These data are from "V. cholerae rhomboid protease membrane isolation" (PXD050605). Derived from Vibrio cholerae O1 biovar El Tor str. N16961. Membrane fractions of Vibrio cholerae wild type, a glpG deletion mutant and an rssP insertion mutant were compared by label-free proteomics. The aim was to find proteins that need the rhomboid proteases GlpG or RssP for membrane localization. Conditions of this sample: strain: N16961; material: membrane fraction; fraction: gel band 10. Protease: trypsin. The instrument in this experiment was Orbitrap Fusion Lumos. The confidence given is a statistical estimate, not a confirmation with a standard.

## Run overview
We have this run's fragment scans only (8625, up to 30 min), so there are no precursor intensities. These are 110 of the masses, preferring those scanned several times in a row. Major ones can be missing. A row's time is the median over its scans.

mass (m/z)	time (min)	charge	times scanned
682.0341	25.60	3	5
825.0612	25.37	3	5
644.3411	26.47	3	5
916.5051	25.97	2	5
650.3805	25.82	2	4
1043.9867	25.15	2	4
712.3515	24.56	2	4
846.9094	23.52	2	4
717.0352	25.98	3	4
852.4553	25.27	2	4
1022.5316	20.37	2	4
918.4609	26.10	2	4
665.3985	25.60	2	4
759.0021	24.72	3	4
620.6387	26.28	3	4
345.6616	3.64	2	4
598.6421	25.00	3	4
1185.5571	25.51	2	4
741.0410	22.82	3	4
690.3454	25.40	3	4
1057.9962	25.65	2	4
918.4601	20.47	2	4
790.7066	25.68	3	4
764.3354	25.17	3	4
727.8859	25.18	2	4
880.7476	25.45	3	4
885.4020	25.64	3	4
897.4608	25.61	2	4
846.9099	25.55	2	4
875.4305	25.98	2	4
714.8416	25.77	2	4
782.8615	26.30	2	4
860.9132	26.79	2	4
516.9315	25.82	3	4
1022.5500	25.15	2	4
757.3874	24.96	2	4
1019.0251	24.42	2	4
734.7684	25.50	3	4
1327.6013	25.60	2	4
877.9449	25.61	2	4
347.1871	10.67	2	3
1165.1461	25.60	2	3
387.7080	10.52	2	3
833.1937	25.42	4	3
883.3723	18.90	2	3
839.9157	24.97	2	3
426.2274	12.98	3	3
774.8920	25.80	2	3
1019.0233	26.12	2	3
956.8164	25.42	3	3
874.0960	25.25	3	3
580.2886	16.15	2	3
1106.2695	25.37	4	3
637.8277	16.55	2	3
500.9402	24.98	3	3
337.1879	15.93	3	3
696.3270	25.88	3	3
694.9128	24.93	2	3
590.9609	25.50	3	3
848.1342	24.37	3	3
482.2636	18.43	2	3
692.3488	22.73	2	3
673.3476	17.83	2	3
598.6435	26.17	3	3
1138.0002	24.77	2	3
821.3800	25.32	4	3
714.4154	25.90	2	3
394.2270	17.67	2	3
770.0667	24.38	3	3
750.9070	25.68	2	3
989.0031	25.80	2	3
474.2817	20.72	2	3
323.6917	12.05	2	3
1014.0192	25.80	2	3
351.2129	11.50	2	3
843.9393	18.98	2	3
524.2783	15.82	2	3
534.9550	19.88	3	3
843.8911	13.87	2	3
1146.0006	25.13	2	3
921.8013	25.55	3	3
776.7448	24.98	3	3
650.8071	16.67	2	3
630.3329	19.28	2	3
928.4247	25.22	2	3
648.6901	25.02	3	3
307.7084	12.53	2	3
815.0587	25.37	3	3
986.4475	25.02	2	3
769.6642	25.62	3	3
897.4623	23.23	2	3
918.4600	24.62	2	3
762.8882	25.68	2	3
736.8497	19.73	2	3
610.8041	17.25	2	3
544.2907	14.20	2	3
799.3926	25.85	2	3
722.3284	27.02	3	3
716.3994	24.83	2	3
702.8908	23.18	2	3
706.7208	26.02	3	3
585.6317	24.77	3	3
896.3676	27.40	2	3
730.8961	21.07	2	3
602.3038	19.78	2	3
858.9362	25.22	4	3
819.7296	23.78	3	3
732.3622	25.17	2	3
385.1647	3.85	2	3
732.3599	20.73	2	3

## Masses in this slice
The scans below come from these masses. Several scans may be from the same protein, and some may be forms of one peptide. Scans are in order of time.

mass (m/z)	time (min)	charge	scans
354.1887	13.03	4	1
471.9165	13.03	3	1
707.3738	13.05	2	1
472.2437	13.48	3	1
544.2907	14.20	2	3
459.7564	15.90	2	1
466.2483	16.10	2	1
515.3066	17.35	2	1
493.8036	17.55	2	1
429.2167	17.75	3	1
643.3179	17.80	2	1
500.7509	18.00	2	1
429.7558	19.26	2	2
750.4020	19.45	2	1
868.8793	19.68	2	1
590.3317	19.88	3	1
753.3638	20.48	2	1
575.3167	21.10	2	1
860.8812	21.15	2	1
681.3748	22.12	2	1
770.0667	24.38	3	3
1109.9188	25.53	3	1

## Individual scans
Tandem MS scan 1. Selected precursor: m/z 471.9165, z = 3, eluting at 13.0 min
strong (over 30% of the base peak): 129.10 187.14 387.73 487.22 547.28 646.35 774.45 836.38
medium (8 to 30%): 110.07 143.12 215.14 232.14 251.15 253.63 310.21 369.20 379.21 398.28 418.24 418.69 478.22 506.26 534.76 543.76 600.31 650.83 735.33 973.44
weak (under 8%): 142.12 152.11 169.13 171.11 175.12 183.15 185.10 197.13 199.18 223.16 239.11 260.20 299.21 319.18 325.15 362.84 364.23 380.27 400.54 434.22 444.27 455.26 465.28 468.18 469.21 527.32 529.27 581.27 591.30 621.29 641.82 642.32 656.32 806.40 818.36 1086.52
Sequence: LTILHTNDHHGR
Assignment confidence: 0.99
Could also be: none found
From: 5'-nucleotidase (nutA, Q9KQ30)
Identified fragments:
- 175.12: y_1 +R
- 232.14: y_2 +G
- 369.20: y_3 +H
- 185.10: y_3²⁺
- 506.26: y_4 +H
- 253.63: y_4²⁺
- 621.29: y_5 +D
- 735.33: y_6 +N
- 836.38: y_7 +T
- 418.69: y_7²⁺
- 973.44: y_8 +H
- 487.22: y_8²⁺
- 1086.52: y_9 +L
- 543.76: y_9²⁺
- 362.84: y_9³⁺
- 600.31: y_10²⁺ +I
- 400.54: y_10³⁺
- 650.83: y_11²⁺ +T
- 434.22: y_11³⁺
- 215.14: b_2 +LT
- 818.36: y_7-H2O
- 478.22: y_8-H2O²⁺
- 534.76: y_9-H2O²⁺
- 591.30: y_10-H2O²⁺
- 641.82: y_11-H2O²⁺
- 642.32: y_11-NH3²⁺
- 197.13: b_2-H2O
- 310.21: b_3-H2O
- 187.14: a_2
- 223.16: LH-CO internal
- 239.11: HT internal
- 251.15: LH internal
- 364.23: ILH internal
- 465.28: TILH internal
- 468.18: HTND internal
- 110.07: immonium H
Looks chimeric with: GIKVEVSGR (2+), giving b_2 171.11, b_3 299.21, y_3 319.18, b_4 398.28, y_4 418.24, b_5 527.32, y_5 547.28, y_6 646.35, y_7 774.45

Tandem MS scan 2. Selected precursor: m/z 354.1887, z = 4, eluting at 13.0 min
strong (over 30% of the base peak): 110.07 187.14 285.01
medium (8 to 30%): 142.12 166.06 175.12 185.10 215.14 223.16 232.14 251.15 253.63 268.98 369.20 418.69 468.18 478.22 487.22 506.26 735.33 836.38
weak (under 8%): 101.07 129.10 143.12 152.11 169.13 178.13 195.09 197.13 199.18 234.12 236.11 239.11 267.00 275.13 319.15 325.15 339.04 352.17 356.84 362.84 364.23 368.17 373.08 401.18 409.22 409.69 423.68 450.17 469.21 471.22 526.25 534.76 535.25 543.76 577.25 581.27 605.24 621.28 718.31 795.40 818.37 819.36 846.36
Same neutral mass as scan 1, at another charge and at about the same time. Shared peaks include that scan's y_4²⁺, y_5, y_6, y_7, y_7²⁺, y_8²⁺, y_9²⁺ and y_9³⁺.
Sequence: LTILHTNDHHGR
Assignment confidence: 0.99
Could also be: none found
From: 5'-nucleotidase (nutA, Q9KQ30)
Identified fragments:
- 175.12: y_1 +R
- 232.14: y_2 +G
- 369.20: y_3 +H
- 185.10: y_3²⁺
- 506.26: y_4 +H
- 253.63: y_4²⁺
- 621.28: y_5 +D
- 735.33: y_6 +N
- 368.17: y_6²⁺
- 836.38: y_7 +T
- 418.69: y_7²⁺
- 487.22: y_8²⁺ +H
- 325.15: y_8³⁺
- 543.76: y_9²⁺ +L
- 362.84: y_9³⁺
- 215.14: b_2 +LT
- 352.17: y_3-NH3
- 818.37: y_7-H2O
- 409.69: y_7-H2O²⁺
- 478.22: y_8-H2O²⁺
- 534.76: y_9-H2O²⁺
- 535.25: y_9-NH3²⁺
- 197.13: b_2-H2O
- 187.14: a_2
- 195.09: HG internal
- 223.16: LH-CO internal
- 239.11: HT internal
- 251.15: LH internal
- 275.13: HH internal
- 364.23: ILH internal
- 468.18: HTND internal
- 110.07: immonium H

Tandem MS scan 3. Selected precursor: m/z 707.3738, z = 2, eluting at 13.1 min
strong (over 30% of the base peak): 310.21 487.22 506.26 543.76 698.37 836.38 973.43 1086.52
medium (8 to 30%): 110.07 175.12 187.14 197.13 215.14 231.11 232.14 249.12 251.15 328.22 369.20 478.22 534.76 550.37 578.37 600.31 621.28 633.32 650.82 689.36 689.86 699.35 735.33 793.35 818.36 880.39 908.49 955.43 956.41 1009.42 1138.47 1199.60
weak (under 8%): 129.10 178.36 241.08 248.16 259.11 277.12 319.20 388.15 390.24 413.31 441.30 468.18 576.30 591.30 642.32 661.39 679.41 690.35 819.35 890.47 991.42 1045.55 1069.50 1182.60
Same neutral mass as scan 1, at another charge and at about the same time. Recurring here: that scan's y_6, y_7, y_8, y_8²⁺, y_9, y_9²⁺, y_10²⁺ and y_11²⁺.
Sequence: LTILHTNDHHGR
Assignment confidence: 0.99
Could also be: none found
From: 5'-nucleotidase (nutA, Q9KQ30)
Identified fragments:
- 175.12: y_1 +R
- 232.14: y_2 +G
- 369.20: y_3 +H
- 506.26: y_4 +H
- 621.28: y_5 +D
- 735.33: y_6 +N
- 836.38: y_7 +T
- 973.43: y_8 +H
- 487.22: y_8²⁺
- 1086.52: y_9 +L
- 543.76: y_9²⁺
- 1199.60: y_10 +I
- 600.31: y_10²⁺
- 650.82: y_11²⁺ +T
- 215.14: b_2 +LT
- 328.22: b_3 +I
- 441.30: b_4 +L
- 578.37: b_5 +H
- 679.41: b_6 +T
- 908.49: b_8 +ND
- 1045.55: b_9 +H
- 1182.60: b_10 +H
- 818.36: y_7-H2O
- 819.35: y_7-NH3
- 955.43: y_8-H2O
- 956.41: y_8-NH3
- 478.22: y_8-H2O²⁺
- 1069.50: y_9-NH3
- 534.76: y_9-H2O²⁺
- 591.30: y_10-H2O²⁺
- 197.13: b_2-H2O
- 310.21: b_3-H2O
- 890.47: b_8-H2O
- 187.14: a_2
- 413.31: a_4
- 550.37: a_5
- 698.37: precursor-H2O²⁺
- 251.15: LH internal
- 468.18: HTND internal
- 110.07: immonium H
Looks chimeric with: EFEESC[Carbamidomethyl]GGEAATK (2+), giving y_2 248.16, b_2 277.12, y_3 319.20, y_4 390.24, y_6 576.30, y_8 793.35, y_9 880.39, y_10 1009.42, y_11 1138.47

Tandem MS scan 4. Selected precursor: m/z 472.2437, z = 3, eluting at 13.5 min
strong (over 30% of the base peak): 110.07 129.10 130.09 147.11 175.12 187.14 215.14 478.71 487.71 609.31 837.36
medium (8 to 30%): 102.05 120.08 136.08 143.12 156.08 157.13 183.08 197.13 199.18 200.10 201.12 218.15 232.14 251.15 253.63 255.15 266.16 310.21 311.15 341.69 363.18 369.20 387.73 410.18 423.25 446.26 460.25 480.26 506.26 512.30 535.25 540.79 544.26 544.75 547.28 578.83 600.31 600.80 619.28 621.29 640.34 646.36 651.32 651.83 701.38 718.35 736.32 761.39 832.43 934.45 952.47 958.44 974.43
Relative to scan 3, this peptide measures about 0.98 Da heavier. The peaks in common include that scan's b_2, y_1, y_2, y_3, y_4 and y_5. Shifted by that mass, divided by the ion's charge: scan 3's y_6 to 736.32, y_7 to 837.36, y_8 to 974.43, y_8²⁺ to 487.71, y_9²⁺ to 544.26.
Sequence: LTILHTN[Deamidated]DHHGR
Assignment confidence: 0.99
Could also be: none found
From: 5'-nucleotidase (nutA, Q9KQ30)
Identified fragments:
- 175.12: y_1 +R
- 232.14: y_2 +G
- 369.20: y_3 +H
- 506.26: y_4 +H
- 253.63: y_4²⁺
- 621.29: y_5 +D
- 311.15: y_5²⁺
- 736.32: y_6 +N[Deamidated]
- 837.36: y_7 +T
- 974.43: y_8 +H
- 487.71: y_8²⁺
- 544.26: y_9²⁺ +L
- 363.18: y_9³⁺
- 600.80: y_10²⁺ +I
- 651.32: y_11²⁺ +T
- 215.14: b_2 +LT
- 410.18: y_7-H2O²⁺
- 478.71: y_8-H2O²⁺
- 535.25: y_9-H2O²⁺
- 197.13: b_2-H2O
- 310.21: b_3-H2O
- 187.14: a_2
- 251.15: LH internal
- 110.07: immonium H

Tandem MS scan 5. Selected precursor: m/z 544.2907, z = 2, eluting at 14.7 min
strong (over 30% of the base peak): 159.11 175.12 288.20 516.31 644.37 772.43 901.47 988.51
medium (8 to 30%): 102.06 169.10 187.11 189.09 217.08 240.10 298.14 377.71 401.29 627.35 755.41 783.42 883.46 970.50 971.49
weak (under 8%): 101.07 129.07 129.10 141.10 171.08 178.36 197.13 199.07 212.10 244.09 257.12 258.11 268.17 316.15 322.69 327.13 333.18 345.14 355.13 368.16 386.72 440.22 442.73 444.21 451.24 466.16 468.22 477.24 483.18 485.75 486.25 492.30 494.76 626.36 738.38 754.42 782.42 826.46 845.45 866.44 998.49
Sequence: VSEQQDIIR
Assignment confidence: 0.99
Could also be: none found
From: DUF2802 domain-containing protein (VC_2058, Q9KQE2)
Identified fragments:
- 175.12: y_1 +R
- 288.20: y_2 +I
- 401.29: y_3 +I
- 516.31: y_4 +D
- 644.37: y_5 +Q
- 322.69: y_5²⁺
- 772.43: y_6 +Q
- 386.72: y_6²⁺
- 901.47: y_7 +E
- 451.24: y_7²⁺
- 988.51: y_8 +S
- 494.76: y_8²⁺
- 187.11: b_2 +VS
- 316.15: b_3 +E
- 444.21: b_4 +Q
- 626.36: y_5-H2O
- 627.35: y_5-NH3
- 754.42: y_6-H2O
- 755.41: y_6-NH3
- 377.71: y_6-H2O²⁺
- 883.46: y_7-H2O
- 442.73: y_7-NH3²⁺
- 970.50: y_8-H2O
- 971.49: y_8-NH3
- 485.75: y_8-H2O²⁺
- 486.25: y_8-NH3²⁺
- 169.10: b_2-H2O
- 298.14: b_3-H2O
- 159.11: a_2
- 189.09: SE-CO internal
- 199.07: SE-H2O internal
- 217.08: SE internal
- 240.10: EQ-H2O internal
- 244.09: QD internal
- 257.12: QQ internal
- 258.11: EQ internal
- 327.13: SEQ-H2O internal
- 345.14: SEQ internal
- 101.07: immonium Q
- 102.06: immonium E

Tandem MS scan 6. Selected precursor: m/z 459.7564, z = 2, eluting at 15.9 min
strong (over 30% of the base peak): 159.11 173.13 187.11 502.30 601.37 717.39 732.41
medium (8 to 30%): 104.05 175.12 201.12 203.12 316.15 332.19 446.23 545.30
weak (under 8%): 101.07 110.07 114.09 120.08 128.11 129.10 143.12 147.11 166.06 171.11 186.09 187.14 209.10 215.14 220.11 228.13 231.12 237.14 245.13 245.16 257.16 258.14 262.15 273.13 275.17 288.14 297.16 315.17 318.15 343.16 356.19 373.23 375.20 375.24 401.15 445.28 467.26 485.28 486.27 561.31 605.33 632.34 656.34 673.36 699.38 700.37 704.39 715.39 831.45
Sequence: SVMVGLGQK
Assignment confidence: 0.99
Could also be: none found
From: DUF2802 domain-containing protein (VC_2058, Q9KQE2)
Identified fragments:
- 147.11: y_1 +K
- 275.17: y_2 +Q
- 332.19: y_3 +G
- 445.28: y_4 +L
- 502.30: y_5 +G
- 601.37: y_6 +V
- 732.41: y_7 +M
- 187.11: b_2 +SV
- 318.15: b_3 +M
- 129.10: y_1-H2O
- 257.16: y_2-H2O
- 258.14: y_2-NH3
- 315.17: y_3-NH3
- 715.39: y_7-NH3
- 159.11: a_2
- 143.12: GL-CO internal
- 171.11: GL internal
- 186.09: GQ internal
- 203.12: VM-CO internal
- 228.13: GLG internal
- 231.12: VM internal
- 288.14: MVG internal
- 356.19: GLGQ internal
- 101.07: immonium Q
- 104.05: immonium M
Looks chimeric with: KSTPFAAQVAAER (3+), giving y_1 175.12, y_3 375.20, y_4 446.23, y_5 545.30, b_5 561.31, b_6 632.34, y_6 673.36

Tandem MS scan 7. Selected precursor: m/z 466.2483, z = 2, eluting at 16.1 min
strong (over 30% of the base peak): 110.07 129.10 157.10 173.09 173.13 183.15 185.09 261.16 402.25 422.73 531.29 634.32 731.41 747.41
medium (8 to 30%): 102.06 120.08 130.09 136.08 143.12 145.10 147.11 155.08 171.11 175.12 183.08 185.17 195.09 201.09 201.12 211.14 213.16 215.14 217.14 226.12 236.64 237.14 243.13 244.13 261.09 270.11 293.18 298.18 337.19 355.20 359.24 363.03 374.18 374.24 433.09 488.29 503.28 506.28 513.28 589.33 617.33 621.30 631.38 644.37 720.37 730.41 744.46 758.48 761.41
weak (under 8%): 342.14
Sequence: SPIMEINK
Assignment confidence: 0.99
Could also be: none found
From: Phosphate ABC transporter substrate-binding protein (VC_2455, Q9KPB8)
Identified fragments:
- 147.11: y_1 +K
- 261.16: y_2 +N
- 374.24: y_3 +I
- 503.28: y_4 +E
- 634.32: y_5 +M
- 747.41: y_6 +I
- 422.73: y_7²⁺ +P
- 185.09: b_2 +SP
- 298.18: b_3 +I
- 129.10: y_1-H2O
- 130.09: y_1-NH3
- 244.13: y_2-NH3
- 157.10: a_2
- 374.18: IME internal
- 102.06: immonium E

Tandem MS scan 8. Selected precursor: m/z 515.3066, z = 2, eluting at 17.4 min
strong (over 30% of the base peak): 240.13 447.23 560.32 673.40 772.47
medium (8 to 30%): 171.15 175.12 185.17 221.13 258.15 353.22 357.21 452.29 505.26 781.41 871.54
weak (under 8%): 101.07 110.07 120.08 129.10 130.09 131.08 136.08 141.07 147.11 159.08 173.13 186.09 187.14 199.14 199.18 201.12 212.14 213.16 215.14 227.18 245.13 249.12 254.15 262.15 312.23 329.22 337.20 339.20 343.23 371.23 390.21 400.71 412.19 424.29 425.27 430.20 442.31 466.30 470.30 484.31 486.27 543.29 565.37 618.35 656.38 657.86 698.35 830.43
Sequence: GTVVLLGQSR
Assignment confidence: 0.99
Could also be: none found
From: Hemolysin, putative (VC_0578, Q9KUE3)
Identified fragments:
- 175.12: y_1 +R
- 262.15: y_2 +S
- 390.21: y_3 +Q
- 447.23: y_4 +G
- 560.32: y_5 +L
- 673.40: y_6 +L
- 337.20: y_6²⁺
- 772.47: y_7 +V
- 871.54: y_8 +V
- 159.08: b_2 +GT
- 258.15: b_3 +V
- 357.21: b_4 +V
- 470.30: b_5 +L
- 245.13: y_2-NH3
- 430.20: y_4-NH3
- 543.29: y_5-NH3
- 656.38: y_6-NH3
- 141.07: b_2-H2O
- 240.13: b_3-H2O
- 339.20: b_4-H2O
- 452.29: b_5-H2O
- 565.37: b_6-H2O
- 131.08: a_2
- 329.22: a_4
- 442.31: a_5
- 171.15: VV-CO internal
- 173.13: TV-CO internal
- 185.17: VL-CO internal
- 186.09: GQ internal
- 199.14: VV internal
- 201.12: TV internal
- 213.16: VL internal
- 227.18: LL internal
- 312.23: VVL internal
- 101.07: immonium Q

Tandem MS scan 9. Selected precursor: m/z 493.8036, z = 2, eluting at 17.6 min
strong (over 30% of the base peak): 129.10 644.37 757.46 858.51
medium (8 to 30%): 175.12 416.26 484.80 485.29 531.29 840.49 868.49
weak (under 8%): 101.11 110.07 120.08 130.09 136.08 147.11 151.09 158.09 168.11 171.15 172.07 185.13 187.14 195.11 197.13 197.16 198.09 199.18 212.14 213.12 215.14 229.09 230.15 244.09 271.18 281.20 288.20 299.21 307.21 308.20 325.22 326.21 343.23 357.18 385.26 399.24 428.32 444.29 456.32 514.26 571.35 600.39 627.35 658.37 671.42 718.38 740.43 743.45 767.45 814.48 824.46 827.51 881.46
Sequence: KTLIDQLR
Assignment confidence: 0.99
Could also be: none found
From: 5'-nucleotidase (nutA, Q9KQ30)
Identified fragments:
- 175.12: y_1 +R
- 288.20: y_2 +L
- 416.26: y_3 +Q
- 531.29: y_4 +D
- 644.37: y_5 +I
- 757.46: y_6 +L
- 858.51: y_7 +T
- 230.15: b_2 +KT
- 343.23: b_3 +L
- 456.32: b_4 +I
- 571.35: b_5 +D
- 158.09: y_1-NH3
- 271.18: y_2-NH3
- 399.24: y_3-NH3
- 514.26: y_4-NH3
- 627.35: y_5-NH3
- 740.43: y_6-NH3
- 840.49: y_7-H2O
- 212.14: b_2-H2O
- 213.12: b_2-NH3
- 325.22: b_3-H2O
- 326.21: b_3-NH3
- 101.11: a_1
- 428.32: a_4
- 484.80: precursor-H2O²⁺
- 485.29: precursor-NH3²⁺
- 187.14: TL-CO internal
- 197.13: TL-H2O internal
- 215.14: TL internal
- 244.09: DQ internal
- 357.18: IDQ internal

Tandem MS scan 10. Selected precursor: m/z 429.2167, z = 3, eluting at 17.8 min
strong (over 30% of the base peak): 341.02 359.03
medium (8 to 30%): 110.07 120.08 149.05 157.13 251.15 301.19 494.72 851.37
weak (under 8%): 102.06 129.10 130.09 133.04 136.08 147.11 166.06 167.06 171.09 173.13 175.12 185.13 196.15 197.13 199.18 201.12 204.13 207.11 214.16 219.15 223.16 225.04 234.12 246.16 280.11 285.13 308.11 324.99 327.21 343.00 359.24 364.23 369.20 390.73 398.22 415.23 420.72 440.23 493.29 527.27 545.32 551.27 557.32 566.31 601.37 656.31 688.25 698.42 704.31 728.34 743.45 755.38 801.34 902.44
Sequence: ALLHFC[Carbamidomethyl]ENPGK
Assignment confidence: 0.99
Could also be: none found
From: Aerobic respiration control protein ArcA (VC_2368, Q9KPJ9)
Identified fragments:
- 147.11: y_1 +K
- 204.13: y_2 +G
- 301.19: y_3 +P
- 415.23: y_4 +N
- 704.31: y_6 +C[Carbamidomethyl]E
- 851.37: y_7 +F
- 494.72: y_8²⁺ +H
- 551.27: y_9²⁺ +L
- 185.13: b_2 +AL
- 129.10: y_1-H2O
- 130.09: y_1-NH3
- 157.13: a_2
- 364.23: LLH internal
- 398.22: LHF internal
- 102.06: immonium E
- 110.07: immonium H
- 120.08: immonium F
- 133.04: immonium C(cam)

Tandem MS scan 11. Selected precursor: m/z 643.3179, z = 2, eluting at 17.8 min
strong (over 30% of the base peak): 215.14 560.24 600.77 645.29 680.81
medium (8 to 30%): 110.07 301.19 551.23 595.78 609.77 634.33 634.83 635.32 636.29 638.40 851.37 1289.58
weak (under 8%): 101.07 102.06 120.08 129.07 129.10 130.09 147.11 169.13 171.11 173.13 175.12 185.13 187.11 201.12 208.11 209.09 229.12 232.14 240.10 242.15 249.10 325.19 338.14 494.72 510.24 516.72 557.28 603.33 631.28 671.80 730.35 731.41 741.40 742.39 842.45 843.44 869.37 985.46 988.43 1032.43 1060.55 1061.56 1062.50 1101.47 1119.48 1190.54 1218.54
The same neutral mass as scan 10, at another charge and at about the same time. Recurring here: that scan's b_2, y_1, y_3, y_7 and y_8²⁺.
Sequence: ALLHFC[Carbamidomethyl]ENPGK
Assignment confidence: 0.90
Could also be: none found
From: Aerobic respiration control protein ArcA (VC_2368, Q9KPJ9)
Identified fragments:
- 147.11: y_1 +K
- 301.19: y_3 +PG
- 851.37: y_7
- 988.43: y_8 +H
- 494.72: y_8²⁺
- 185.13: b_2 +AL
- 985.46: b_8
- 129.10: y_1-H2O
- 130.09: y_1-NH3
- 187.11: y_2-NH3
- 102.06: immonium E
- 110.07: immonium H
- 120.08: immonium F
Looks chimeric with: QPAFTAINPNGR (2+), giving y_1 175.12, y_2 232.14, y_5 557.28, y_7 741.40, y_8 842.45, b_8 843.44

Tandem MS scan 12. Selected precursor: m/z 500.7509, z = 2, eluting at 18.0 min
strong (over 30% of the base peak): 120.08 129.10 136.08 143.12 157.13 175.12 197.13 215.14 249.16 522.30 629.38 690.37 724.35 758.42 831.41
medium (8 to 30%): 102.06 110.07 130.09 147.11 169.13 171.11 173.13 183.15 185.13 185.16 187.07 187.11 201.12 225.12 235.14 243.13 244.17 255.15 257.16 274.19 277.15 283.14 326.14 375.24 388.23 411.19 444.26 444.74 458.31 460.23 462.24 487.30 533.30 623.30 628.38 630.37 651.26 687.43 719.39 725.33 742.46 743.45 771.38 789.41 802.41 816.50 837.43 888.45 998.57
Sequence: LYTYGMPR
Assignment confidence: 0.95
Could also be: none found
From: Toxin TseL (tseL, Q9KS43)
Identified fragments:
- 175.12: y_1 +R
- 460.23: y_4 +GMP
- 623.30: y_5 +Y
- 724.35: y_6 +T
- 277.15: b_2 +LY
- 255.15: y_2-NH3
- 249.16: a_2
- 136.08: immonium Y

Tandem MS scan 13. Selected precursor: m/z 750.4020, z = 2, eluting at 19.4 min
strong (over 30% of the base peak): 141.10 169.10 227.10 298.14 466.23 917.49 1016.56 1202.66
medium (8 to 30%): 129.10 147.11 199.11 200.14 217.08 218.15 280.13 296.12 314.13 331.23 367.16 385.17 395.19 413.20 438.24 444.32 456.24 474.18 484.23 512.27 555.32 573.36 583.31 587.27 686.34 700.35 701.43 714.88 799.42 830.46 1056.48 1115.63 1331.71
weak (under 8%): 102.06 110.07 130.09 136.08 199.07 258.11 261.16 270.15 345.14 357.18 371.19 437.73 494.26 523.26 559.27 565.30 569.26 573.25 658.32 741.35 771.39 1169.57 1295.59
Sequence: APESVVSEQELIAK
Assignment confidence: 0.99
Could also be: none found
From: Phosphate ABC transporter substrate-binding protein (VC_2455, Q9KPB8)
Identified fragments:
- 147.11: y_1 +K
- 218.15: y_2 +A
- 331.23: y_3 +I
- 444.32: y_4 +L
- 573.36: y_5 +E
- 830.46: y_7 +EQ
- 917.49: y_8 +S
- 1016.56: y_9 +V
- 1115.63: y_10 +V
- 1202.66: y_11 +S
- 1331.71: y_12 +E
- 714.88: y_13²⁺ +P
- 169.10: b_2 +AP
- 298.14: b_3 +E
- 583.31: b_6 +SVV
- 1056.48: b_10
- 1169.57: b_11 +L
- 129.10: y_1-H2O
- 130.09: y_1-NH3
- 200.14: y_2-H2O
- 280.13: b_3-H2O
- 367.16: b_4-H2O
- 466.23: b_5-H2O
- 565.30: b_6-H2O
- 141.10: a_2
- 270.15: a_3
- 555.32: a_6
- 199.07: ES-H2O internal
- 199.11: PE-CO internal
- 217.08: ES internal
- 227.10: PE internal
- 258.11: EQ internal
- 296.12: PES-H2O internal
- 314.13: PES internal
- 345.14: SEQ internal
- 371.19: QEL internal
- 413.20: PESV internal
- 474.18: SEQE internal
- 512.27: PESVV internal
- 102.06: immonium E

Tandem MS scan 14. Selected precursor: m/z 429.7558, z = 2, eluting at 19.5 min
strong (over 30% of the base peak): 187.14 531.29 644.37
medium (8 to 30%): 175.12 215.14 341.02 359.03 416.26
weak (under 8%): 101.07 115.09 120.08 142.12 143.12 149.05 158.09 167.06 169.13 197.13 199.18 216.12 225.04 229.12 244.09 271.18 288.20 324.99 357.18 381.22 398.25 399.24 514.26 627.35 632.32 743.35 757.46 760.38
Compared with scan 9, the neutral mass is about 128.10 Da lighter. Recurring here: scan 9's y_1, y_2, y_3, y_4, y_5 and y_6. Moved by the same mass: that scan's b_3 to 215.14 (b_2 here).
Sequence: TLIDQLR
Assignment confidence: 0.99
Could also be: none found
From: 5'-nucleotidase (nutA, Q9KQ30)
Identified fragments:
- 175.12: y_1 +R
- 288.20: y_2 +L
- 416.26: y_3 +Q
- 531.29: y_4 +D
- 644.37: y_5 +I
- 757.46: y_6 +L
- 215.14: b_2 +TL
- 158.09: y_1-NH3
- 271.18: y_2-NH3
- 398.25: y_3-H2O
- 399.24: y_3-NH3
- 514.26: y_4-NH3
- 627.35: y_5-NH3
- 197.13: b_2-H2O
- 187.14: a_2
- 229.12: ID internal
- 244.09: DQ internal
- 357.18: IDQ internal
- 101.07: immonium Q

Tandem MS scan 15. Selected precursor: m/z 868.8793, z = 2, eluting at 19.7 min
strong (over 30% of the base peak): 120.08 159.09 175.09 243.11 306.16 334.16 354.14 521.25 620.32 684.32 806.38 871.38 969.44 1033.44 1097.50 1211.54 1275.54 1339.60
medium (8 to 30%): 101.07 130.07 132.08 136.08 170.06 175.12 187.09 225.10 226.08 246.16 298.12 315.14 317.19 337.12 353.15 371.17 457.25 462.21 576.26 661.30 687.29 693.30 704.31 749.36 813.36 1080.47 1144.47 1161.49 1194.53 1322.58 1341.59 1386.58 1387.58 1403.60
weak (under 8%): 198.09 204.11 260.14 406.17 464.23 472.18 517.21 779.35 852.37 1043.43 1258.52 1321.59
Sequence: FWQNQYGEYGM[Oxidation]AAR
Assignment confidence: 0.99
Could also be: none found
From: 5'-nucleotidase (nutA, Q9KQ30)
Identified fragments:
- 175.12: y_1 +R
- 246.16: y_2 +A
- 317.19: y_3 +A
- 464.23: y_4 +M[Oxidation]
- 521.25: y_5 +G
- 684.32: y_6 +Y
- 813.36: y_7 +E
- 1033.44: y_9 +YG
- 1161.49: y_10 +Q
- 1275.54: y_11 +N
- 1403.60: y_12 +Q
- 334.16: b_2 +FW
- 462.21: b_3 +Q
- 576.26: b_4 +N
- 457.25: y_5-CH4SO
- 620.32: y_6-CH4SO
- 749.36: y_7-CH4SO
- 806.38: y_8-CH4SO
- 852.37: y_8-H2O
- 969.44: y_9-CH4SO
- 1097.50: y_10-CH4SO
- 1144.47: y_10-NH3
- 1211.54: y_11-CH4SO
- 1258.52: y_11-NH3
- 1339.60: y_12-CH4SO
- 1386.58: y_12-NH3
- 693.30: y_12-H2O²⁺
- 687.29: b_5-NH3
- 306.16: a_2
- 243.11: QN internal
- 315.14: WQ internal
- 371.17: QNQ internal
- 406.17: NQY internal
- 101.07: immonium Q
- 120.08: immonium F
- 136.08: immonium Y
- 159.09: immonium W
- 1387.58: y_12-NH3 iso1

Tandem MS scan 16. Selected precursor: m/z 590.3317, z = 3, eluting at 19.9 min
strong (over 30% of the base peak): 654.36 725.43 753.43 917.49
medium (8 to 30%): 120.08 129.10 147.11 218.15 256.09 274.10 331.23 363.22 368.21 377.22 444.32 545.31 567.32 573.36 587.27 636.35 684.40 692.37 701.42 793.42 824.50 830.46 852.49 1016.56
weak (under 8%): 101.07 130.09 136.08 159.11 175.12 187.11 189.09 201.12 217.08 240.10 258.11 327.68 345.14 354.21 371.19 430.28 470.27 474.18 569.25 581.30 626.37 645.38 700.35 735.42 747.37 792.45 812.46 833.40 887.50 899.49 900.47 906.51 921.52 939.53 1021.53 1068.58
Compared with scan 13, the neutral mass is about 269.18 Da heavier. Shared peaks include scan 13's y_1, y_2, y_3, y_4, y_5, y_7, y_8 and y_9. Moved by the same mass: scan 13's b_3 to 567.32 (b_5 here), b_6 to 852.49 (b_8 here).
Sequence: LRAPESVVSEQELIAK
Assignment confidence: 0.99
Could also be: none found
From: Phosphate ABC transporter substrate-binding protein (VC_2455, Q9KPB8)
Identified fragments:
- 147.11: y_1 +K
- 218.15: y_2 +A
- 331.23: y_3 +I
- 444.32: y_4 +L
- 573.36: y_5 +E
- 701.42: y_6 +Q
- 830.46: y_7 +E
- 917.49: y_8 +S
- 1016.56: y_9 +V
- 567.32: b_5
- 654.36: b_6 +S
- 327.68: b_6²⁺
- 753.43: b_7 +V
- 377.22: b_7²⁺
- 852.49: b_8 +V
- 939.53: b_9 +S
- 470.27: b_9²⁺
- 129.10: y_1-H2O
- 130.09: y_1-NH3
- 201.12: y_2-NH3
- 684.40: y_6-NH3
- 812.46: y_7-H2O
- 899.49: y_8-H2O
- 900.47: y_8-NH3
- 636.35: b_6-H2O
- 735.42: b_7-H2O
- 368.21: b_7-H2O²⁺
- 921.52: b_9-H2O
- 626.37: a_6
- 725.43: a_7
- 824.50: a_8
- 159.11: SV-CO internal
- 187.11: SV internal
- 189.09: ES-CO internal
- 217.08: ES internal
- 240.10: EQ-H2O internal
- 258.11: EQ internal
- 345.14: SEQ internal
- 371.19: QEL internal
- 474.18: SEQE internal
- 101.07: immonium Q

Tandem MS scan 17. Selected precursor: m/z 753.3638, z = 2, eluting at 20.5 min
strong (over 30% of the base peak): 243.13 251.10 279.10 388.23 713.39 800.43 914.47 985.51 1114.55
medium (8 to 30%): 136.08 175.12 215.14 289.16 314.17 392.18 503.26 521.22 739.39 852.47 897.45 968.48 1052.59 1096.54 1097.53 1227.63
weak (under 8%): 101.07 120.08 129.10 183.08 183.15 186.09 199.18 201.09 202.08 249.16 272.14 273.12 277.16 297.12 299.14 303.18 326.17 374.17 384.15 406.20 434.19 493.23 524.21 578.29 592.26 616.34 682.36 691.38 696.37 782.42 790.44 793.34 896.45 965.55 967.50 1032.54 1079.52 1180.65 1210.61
Sequence: DYLEANSPIDVNR
Assignment confidence: 0.99
Could also be: none found
From: 5'-nucleotidase (nutA, Q9KQ30)
Identified fragments:
- 175.12: y_1 +R
- 289.16: y_2 +N
- 388.23: y_3 +V
- 503.26: y_4 +D
- 616.34: y_5 +I
- 713.39: y_6 +P
- 800.43: y_7 +S
- 914.47: y_8 +N
- 985.51: y_9 +A
- 1114.55: y_10 +E
- 1227.63: y_11 +L
- 279.10: b_2 +DY
- 392.18: b_3 +L
- 521.22: b_4 +E
- 592.26: b_5 +A
- 793.34: b_7 +NS
- 272.14: y_2-NH3
- 696.37: y_6-NH3
- 782.42: y_7-H2O
- 896.45: y_8-H2O
- 897.45: y_8-NH3
- 967.50: y_9-H2O
- 968.48: y_9-NH3
- 1096.54: y_10-H2O
- 1097.53: y_10-NH3
- 1210.61: y_11-NH3
- 374.17: b_3-H2O
- 251.10: a_2
- 493.23: a_4
- 183.08: EA-H2O internal
- 186.09: AN internal
- 201.09: EA internal
- 202.08: NS internal
- 215.14: LE-CO internal
- 243.13: LE internal
- 249.16: YL-CO internal
- 273.12: ANS internal
- 277.16: YL internal
- 314.17: LEA internal
- 326.17: PID internal
- 406.20: YLE internal
- 136.08: immonium Y

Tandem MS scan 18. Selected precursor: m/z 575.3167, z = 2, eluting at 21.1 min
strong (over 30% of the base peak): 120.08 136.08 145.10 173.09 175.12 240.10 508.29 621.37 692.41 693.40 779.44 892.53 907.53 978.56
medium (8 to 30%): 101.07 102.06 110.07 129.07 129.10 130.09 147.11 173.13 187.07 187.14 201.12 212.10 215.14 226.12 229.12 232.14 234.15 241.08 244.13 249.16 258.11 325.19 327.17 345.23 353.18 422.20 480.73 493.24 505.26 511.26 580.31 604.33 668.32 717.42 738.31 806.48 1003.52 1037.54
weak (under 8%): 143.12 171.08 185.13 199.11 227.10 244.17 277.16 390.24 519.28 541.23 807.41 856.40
Sequence: EQLSALYLGR
Assignment confidence: 0.99
Could also be: none found
From: Phosphate ABC transporter substrate-binding protein (VC_2455, Q9KPB8)
Identified fragments:
- 175.12: y_1 +R
- 232.14: y_2 +G
- 345.23: y_3 +L
- 508.29: y_4 +Y
- 621.37: y_5 +L
- 692.41: y_6 +A
- 779.44: y_7 +S
- 892.53: y_8 +L
- 258.11: b_2 +EQ
- 240.10: b_2-H2O
- 241.08: b_2-NH3
- 353.18: b_3-H2O
- 511.26: b_5-H2O
- 102.06: a_1
- 173.13: LS-CO internal
- 185.13: AL internal
- 201.12: LS internal
- 249.16: LY-CO internal
- 277.16: LY internal
- 101.07: immonium Q
- 136.08: immonium Y

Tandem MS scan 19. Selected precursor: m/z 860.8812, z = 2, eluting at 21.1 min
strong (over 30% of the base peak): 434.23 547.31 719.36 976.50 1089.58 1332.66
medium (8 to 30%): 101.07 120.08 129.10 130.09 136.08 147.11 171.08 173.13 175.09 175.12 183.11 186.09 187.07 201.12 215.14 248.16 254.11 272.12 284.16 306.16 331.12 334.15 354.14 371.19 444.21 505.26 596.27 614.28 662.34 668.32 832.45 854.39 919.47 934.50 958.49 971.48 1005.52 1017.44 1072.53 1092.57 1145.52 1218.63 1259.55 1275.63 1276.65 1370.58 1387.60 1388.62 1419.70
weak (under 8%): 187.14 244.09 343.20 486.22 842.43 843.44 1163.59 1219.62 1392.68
Compared with scan 15, this peptide measures about 16.00 Da lighter. The peaks in common include scan 15's b_2 and y_1. Shifted by that mass: that scan's y_5 to 505.26, y_6 to 668.32, y_9 to 1017.44, y_10 to 1145.52, y_11 to 1259.55.
Sequence: FWQNQYGEYGMAAR
Assignment confidence: 0.99
Could also be: none found
From: 5'-nucleotidase (nutA, Q9KQ30)
Identified fragments:
- 175.12: y_1 +R
- 505.26: y_5
- 668.32: y_6 +Y
- 854.39: y_8 +GE
- 1017.44: y_9 +Y
- 1145.52: y_10 +Q
- 1259.55: y_11 +N
- 1387.60: y_12 +Q
- 334.15: b_2 +FW
- 1370.58: y_12-NH3
- 444.21: b_3-H2O
- 306.16: a_2
- 434.23: a_3
- 101.07: immonium Q
- 120.08: immonium F
- 136.08: immonium Y
Looks chimeric with: ISTSGGELGSLGDIGETK (2+), giving y_1 147.11, b_2 201.12, y_2 248.16, y_5 547.31, y_6 662.34, y_7 719.36, y_8 832.45, y_9 919.47, y_10 976.50, y_11 1089.58, y_14 1332.66, y_15 1419.70

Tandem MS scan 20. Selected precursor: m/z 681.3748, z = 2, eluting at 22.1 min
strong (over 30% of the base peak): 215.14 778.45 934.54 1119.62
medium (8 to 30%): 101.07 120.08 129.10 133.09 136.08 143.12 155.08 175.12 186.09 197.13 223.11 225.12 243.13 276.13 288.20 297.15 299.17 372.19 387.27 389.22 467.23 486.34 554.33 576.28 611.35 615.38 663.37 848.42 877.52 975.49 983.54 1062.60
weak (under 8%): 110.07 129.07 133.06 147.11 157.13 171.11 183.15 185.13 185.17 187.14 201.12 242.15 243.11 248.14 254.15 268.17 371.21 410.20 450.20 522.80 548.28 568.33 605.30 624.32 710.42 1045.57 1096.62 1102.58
Sequence: ELGQGVYEVVLR
Assignment confidence: 0.99
Could also be: none found
From: Protein-export protein SecB (secB, Q9KNS8)
Identified fragments:
- 175.12: y_1 +R
- 288.20: y_2 +L
- 387.27: y_3 +V
- 486.34: y_4 +V
- 615.38: y_5 +E
- 778.45: y_6 +Y
- 877.52: y_7 +V
- 934.54: y_8 +G
- 1062.60: y_9 +Q
- 1119.62: y_10 +G
- 243.13: b_2 +EL
- 1045.57: y_9-NH3
- 522.80: y_9-H2O²⁺
- 1102.58: y_10-NH3
- 225.12: b_2-H2O
- 410.20: b_4-H2O
- 467.23: b_5-H2O
- 215.14: a_2
- 143.12: LG-CO internal
- 171.11: LG internal
- 186.09: GQ internal
- 243.11: GQG internal
- 299.17: LGQ internal
- 101.07: immonium Q
- 136.08: immonium Y

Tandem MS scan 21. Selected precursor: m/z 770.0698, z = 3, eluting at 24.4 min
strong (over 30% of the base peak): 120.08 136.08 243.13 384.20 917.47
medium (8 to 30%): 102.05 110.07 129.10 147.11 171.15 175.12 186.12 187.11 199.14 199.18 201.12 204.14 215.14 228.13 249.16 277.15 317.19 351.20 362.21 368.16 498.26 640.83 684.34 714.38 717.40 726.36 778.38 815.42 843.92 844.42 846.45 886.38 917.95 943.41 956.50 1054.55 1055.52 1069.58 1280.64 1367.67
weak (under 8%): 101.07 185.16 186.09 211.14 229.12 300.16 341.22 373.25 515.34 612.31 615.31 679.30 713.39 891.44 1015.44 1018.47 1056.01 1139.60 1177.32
Sequence: VVYLFGYVSPEHAEMAIGVAR
Assignment confidence: 0.90
Could also be: none found
From: Hemolysin, putative (VC_0578, Q9KUE3)
Identified fragments:
- 175.12: y_1 +R
- 515.34: y_5
- 717.40: y_7 +MA
- 846.45: y_8 +E
- 917.47: y_9 +A
- 1054.55: y_10 +H
- 1280.64: y_12 +PE
- 640.83: y_12²⁺
- 1367.67: y_13 +S
- 684.34: y_13²⁺
- 815.42: y_15²⁺ +YV
- 843.92: y_16²⁺ +G
- 1055.52: y_19²⁺ +YLF
- 199.14: b_2 +VV
- 362.21: b_3 +Y
- 171.15: a_2
- 228.13: GVA internal
- 341.22: AIGV internal
- 368.16: FGY internal
- 102.05: immonium E
- 110.07: immonium H
- 120.08: immonium F
- 136.08: immonium Y
- 844.42: y_16²⁺ iso1

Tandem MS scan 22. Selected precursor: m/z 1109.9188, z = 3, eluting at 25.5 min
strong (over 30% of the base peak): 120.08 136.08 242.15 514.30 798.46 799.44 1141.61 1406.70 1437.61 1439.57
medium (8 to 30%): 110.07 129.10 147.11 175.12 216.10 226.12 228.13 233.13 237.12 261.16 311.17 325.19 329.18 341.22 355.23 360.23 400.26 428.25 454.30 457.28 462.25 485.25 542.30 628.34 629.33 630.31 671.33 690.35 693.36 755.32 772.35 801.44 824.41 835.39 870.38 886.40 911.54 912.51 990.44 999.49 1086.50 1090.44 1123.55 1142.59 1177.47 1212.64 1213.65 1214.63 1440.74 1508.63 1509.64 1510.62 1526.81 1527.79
Sequence: none found

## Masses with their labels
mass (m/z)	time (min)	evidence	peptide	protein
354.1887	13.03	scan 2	LTILHTNDHHGR	nutA
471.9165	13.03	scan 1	LTILHTNDHHGR	nutA
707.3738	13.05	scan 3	LTILHTNDHHGR	nutA
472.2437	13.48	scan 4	LTILHTN[Deamidated]DHHGR	nutA
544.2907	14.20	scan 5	VSEQQDIIR	DUF2802 domain-containing protein (Q9KQE2)
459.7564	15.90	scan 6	SVMVGLGQK	DUF2802 domain-containing protein (Q9KQE2)
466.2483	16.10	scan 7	SPIMEINK	Phosphate ABC transporter substrate-binding protein (Q9KPB8)
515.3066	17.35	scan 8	GTVVLLGQSR	Hemolysin, putative (Q9KUE3)
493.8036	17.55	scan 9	KTLIDQLR	nutA
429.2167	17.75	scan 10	ALLHFC[Carbamidomethyl]ENPGK	Aerobic respiration control protein ArcA (Q9KPJ9)
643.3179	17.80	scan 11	ALLHFC[Carbamidomethyl]ENPGK	Aerobic respiration control protein ArcA (Q9KPJ9)
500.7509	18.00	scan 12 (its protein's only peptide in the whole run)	LYTYGMPR	tseL (rests on one peptide)
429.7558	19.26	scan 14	TLIDQLR	nutA
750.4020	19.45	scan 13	APESVVSEQELIAK	Phosphate ABC transporter substrate-binding protein (Q9KPB8)
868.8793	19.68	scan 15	FWQNQYGEYGM[Oxidation]AAR	nutA
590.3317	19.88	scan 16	LRAPESVVSEQELIAK	Phosphate ABC transporter substrate-binding protein (Q9KPB8)
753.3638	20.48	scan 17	DYLEANSPIDVNR	nutA
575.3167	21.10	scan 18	EQLSALYLGR	Phosphate ABC transporter substrate-binding protein (Q9KPB8)
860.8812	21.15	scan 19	FWQNQYGEYGMAAR	nutA
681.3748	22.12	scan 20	ELGQGVYEVVLR	secB
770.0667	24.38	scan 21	VVYLFGYVSPEHAEMAIGVAR	Hemolysin, putative (Q9KUE3)
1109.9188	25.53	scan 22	not assigned	-

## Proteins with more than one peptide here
- Scans 1, 2, 3, 4, 9, 14, 15, 17 and 19: 5 peptides of 5'-nucleotidase (nutA, Q9KQ30). These scans cover residues 38-71 and 531-543 of its 553 residues.
- Scans 5 and 6: 2 peptides of DUF2802 domain-containing protein (VC_2058, Q9KQE2). These scans cover residues 72-89 of its 167 residues.
- Scans 7, 13, 16 and 18: 4 peptides of Phosphate ABC transporter substrate-binding protein (VC_2455, Q9KPB8). These scans cover residues 29-46 and 94-109 of its 136 residues.
- Scans 8 and 21: 2 peptides of Hemolysin, putative (VC_0578, Q9KUE3). These scans cover residues 75-84 and 153-173 of its 189 residues.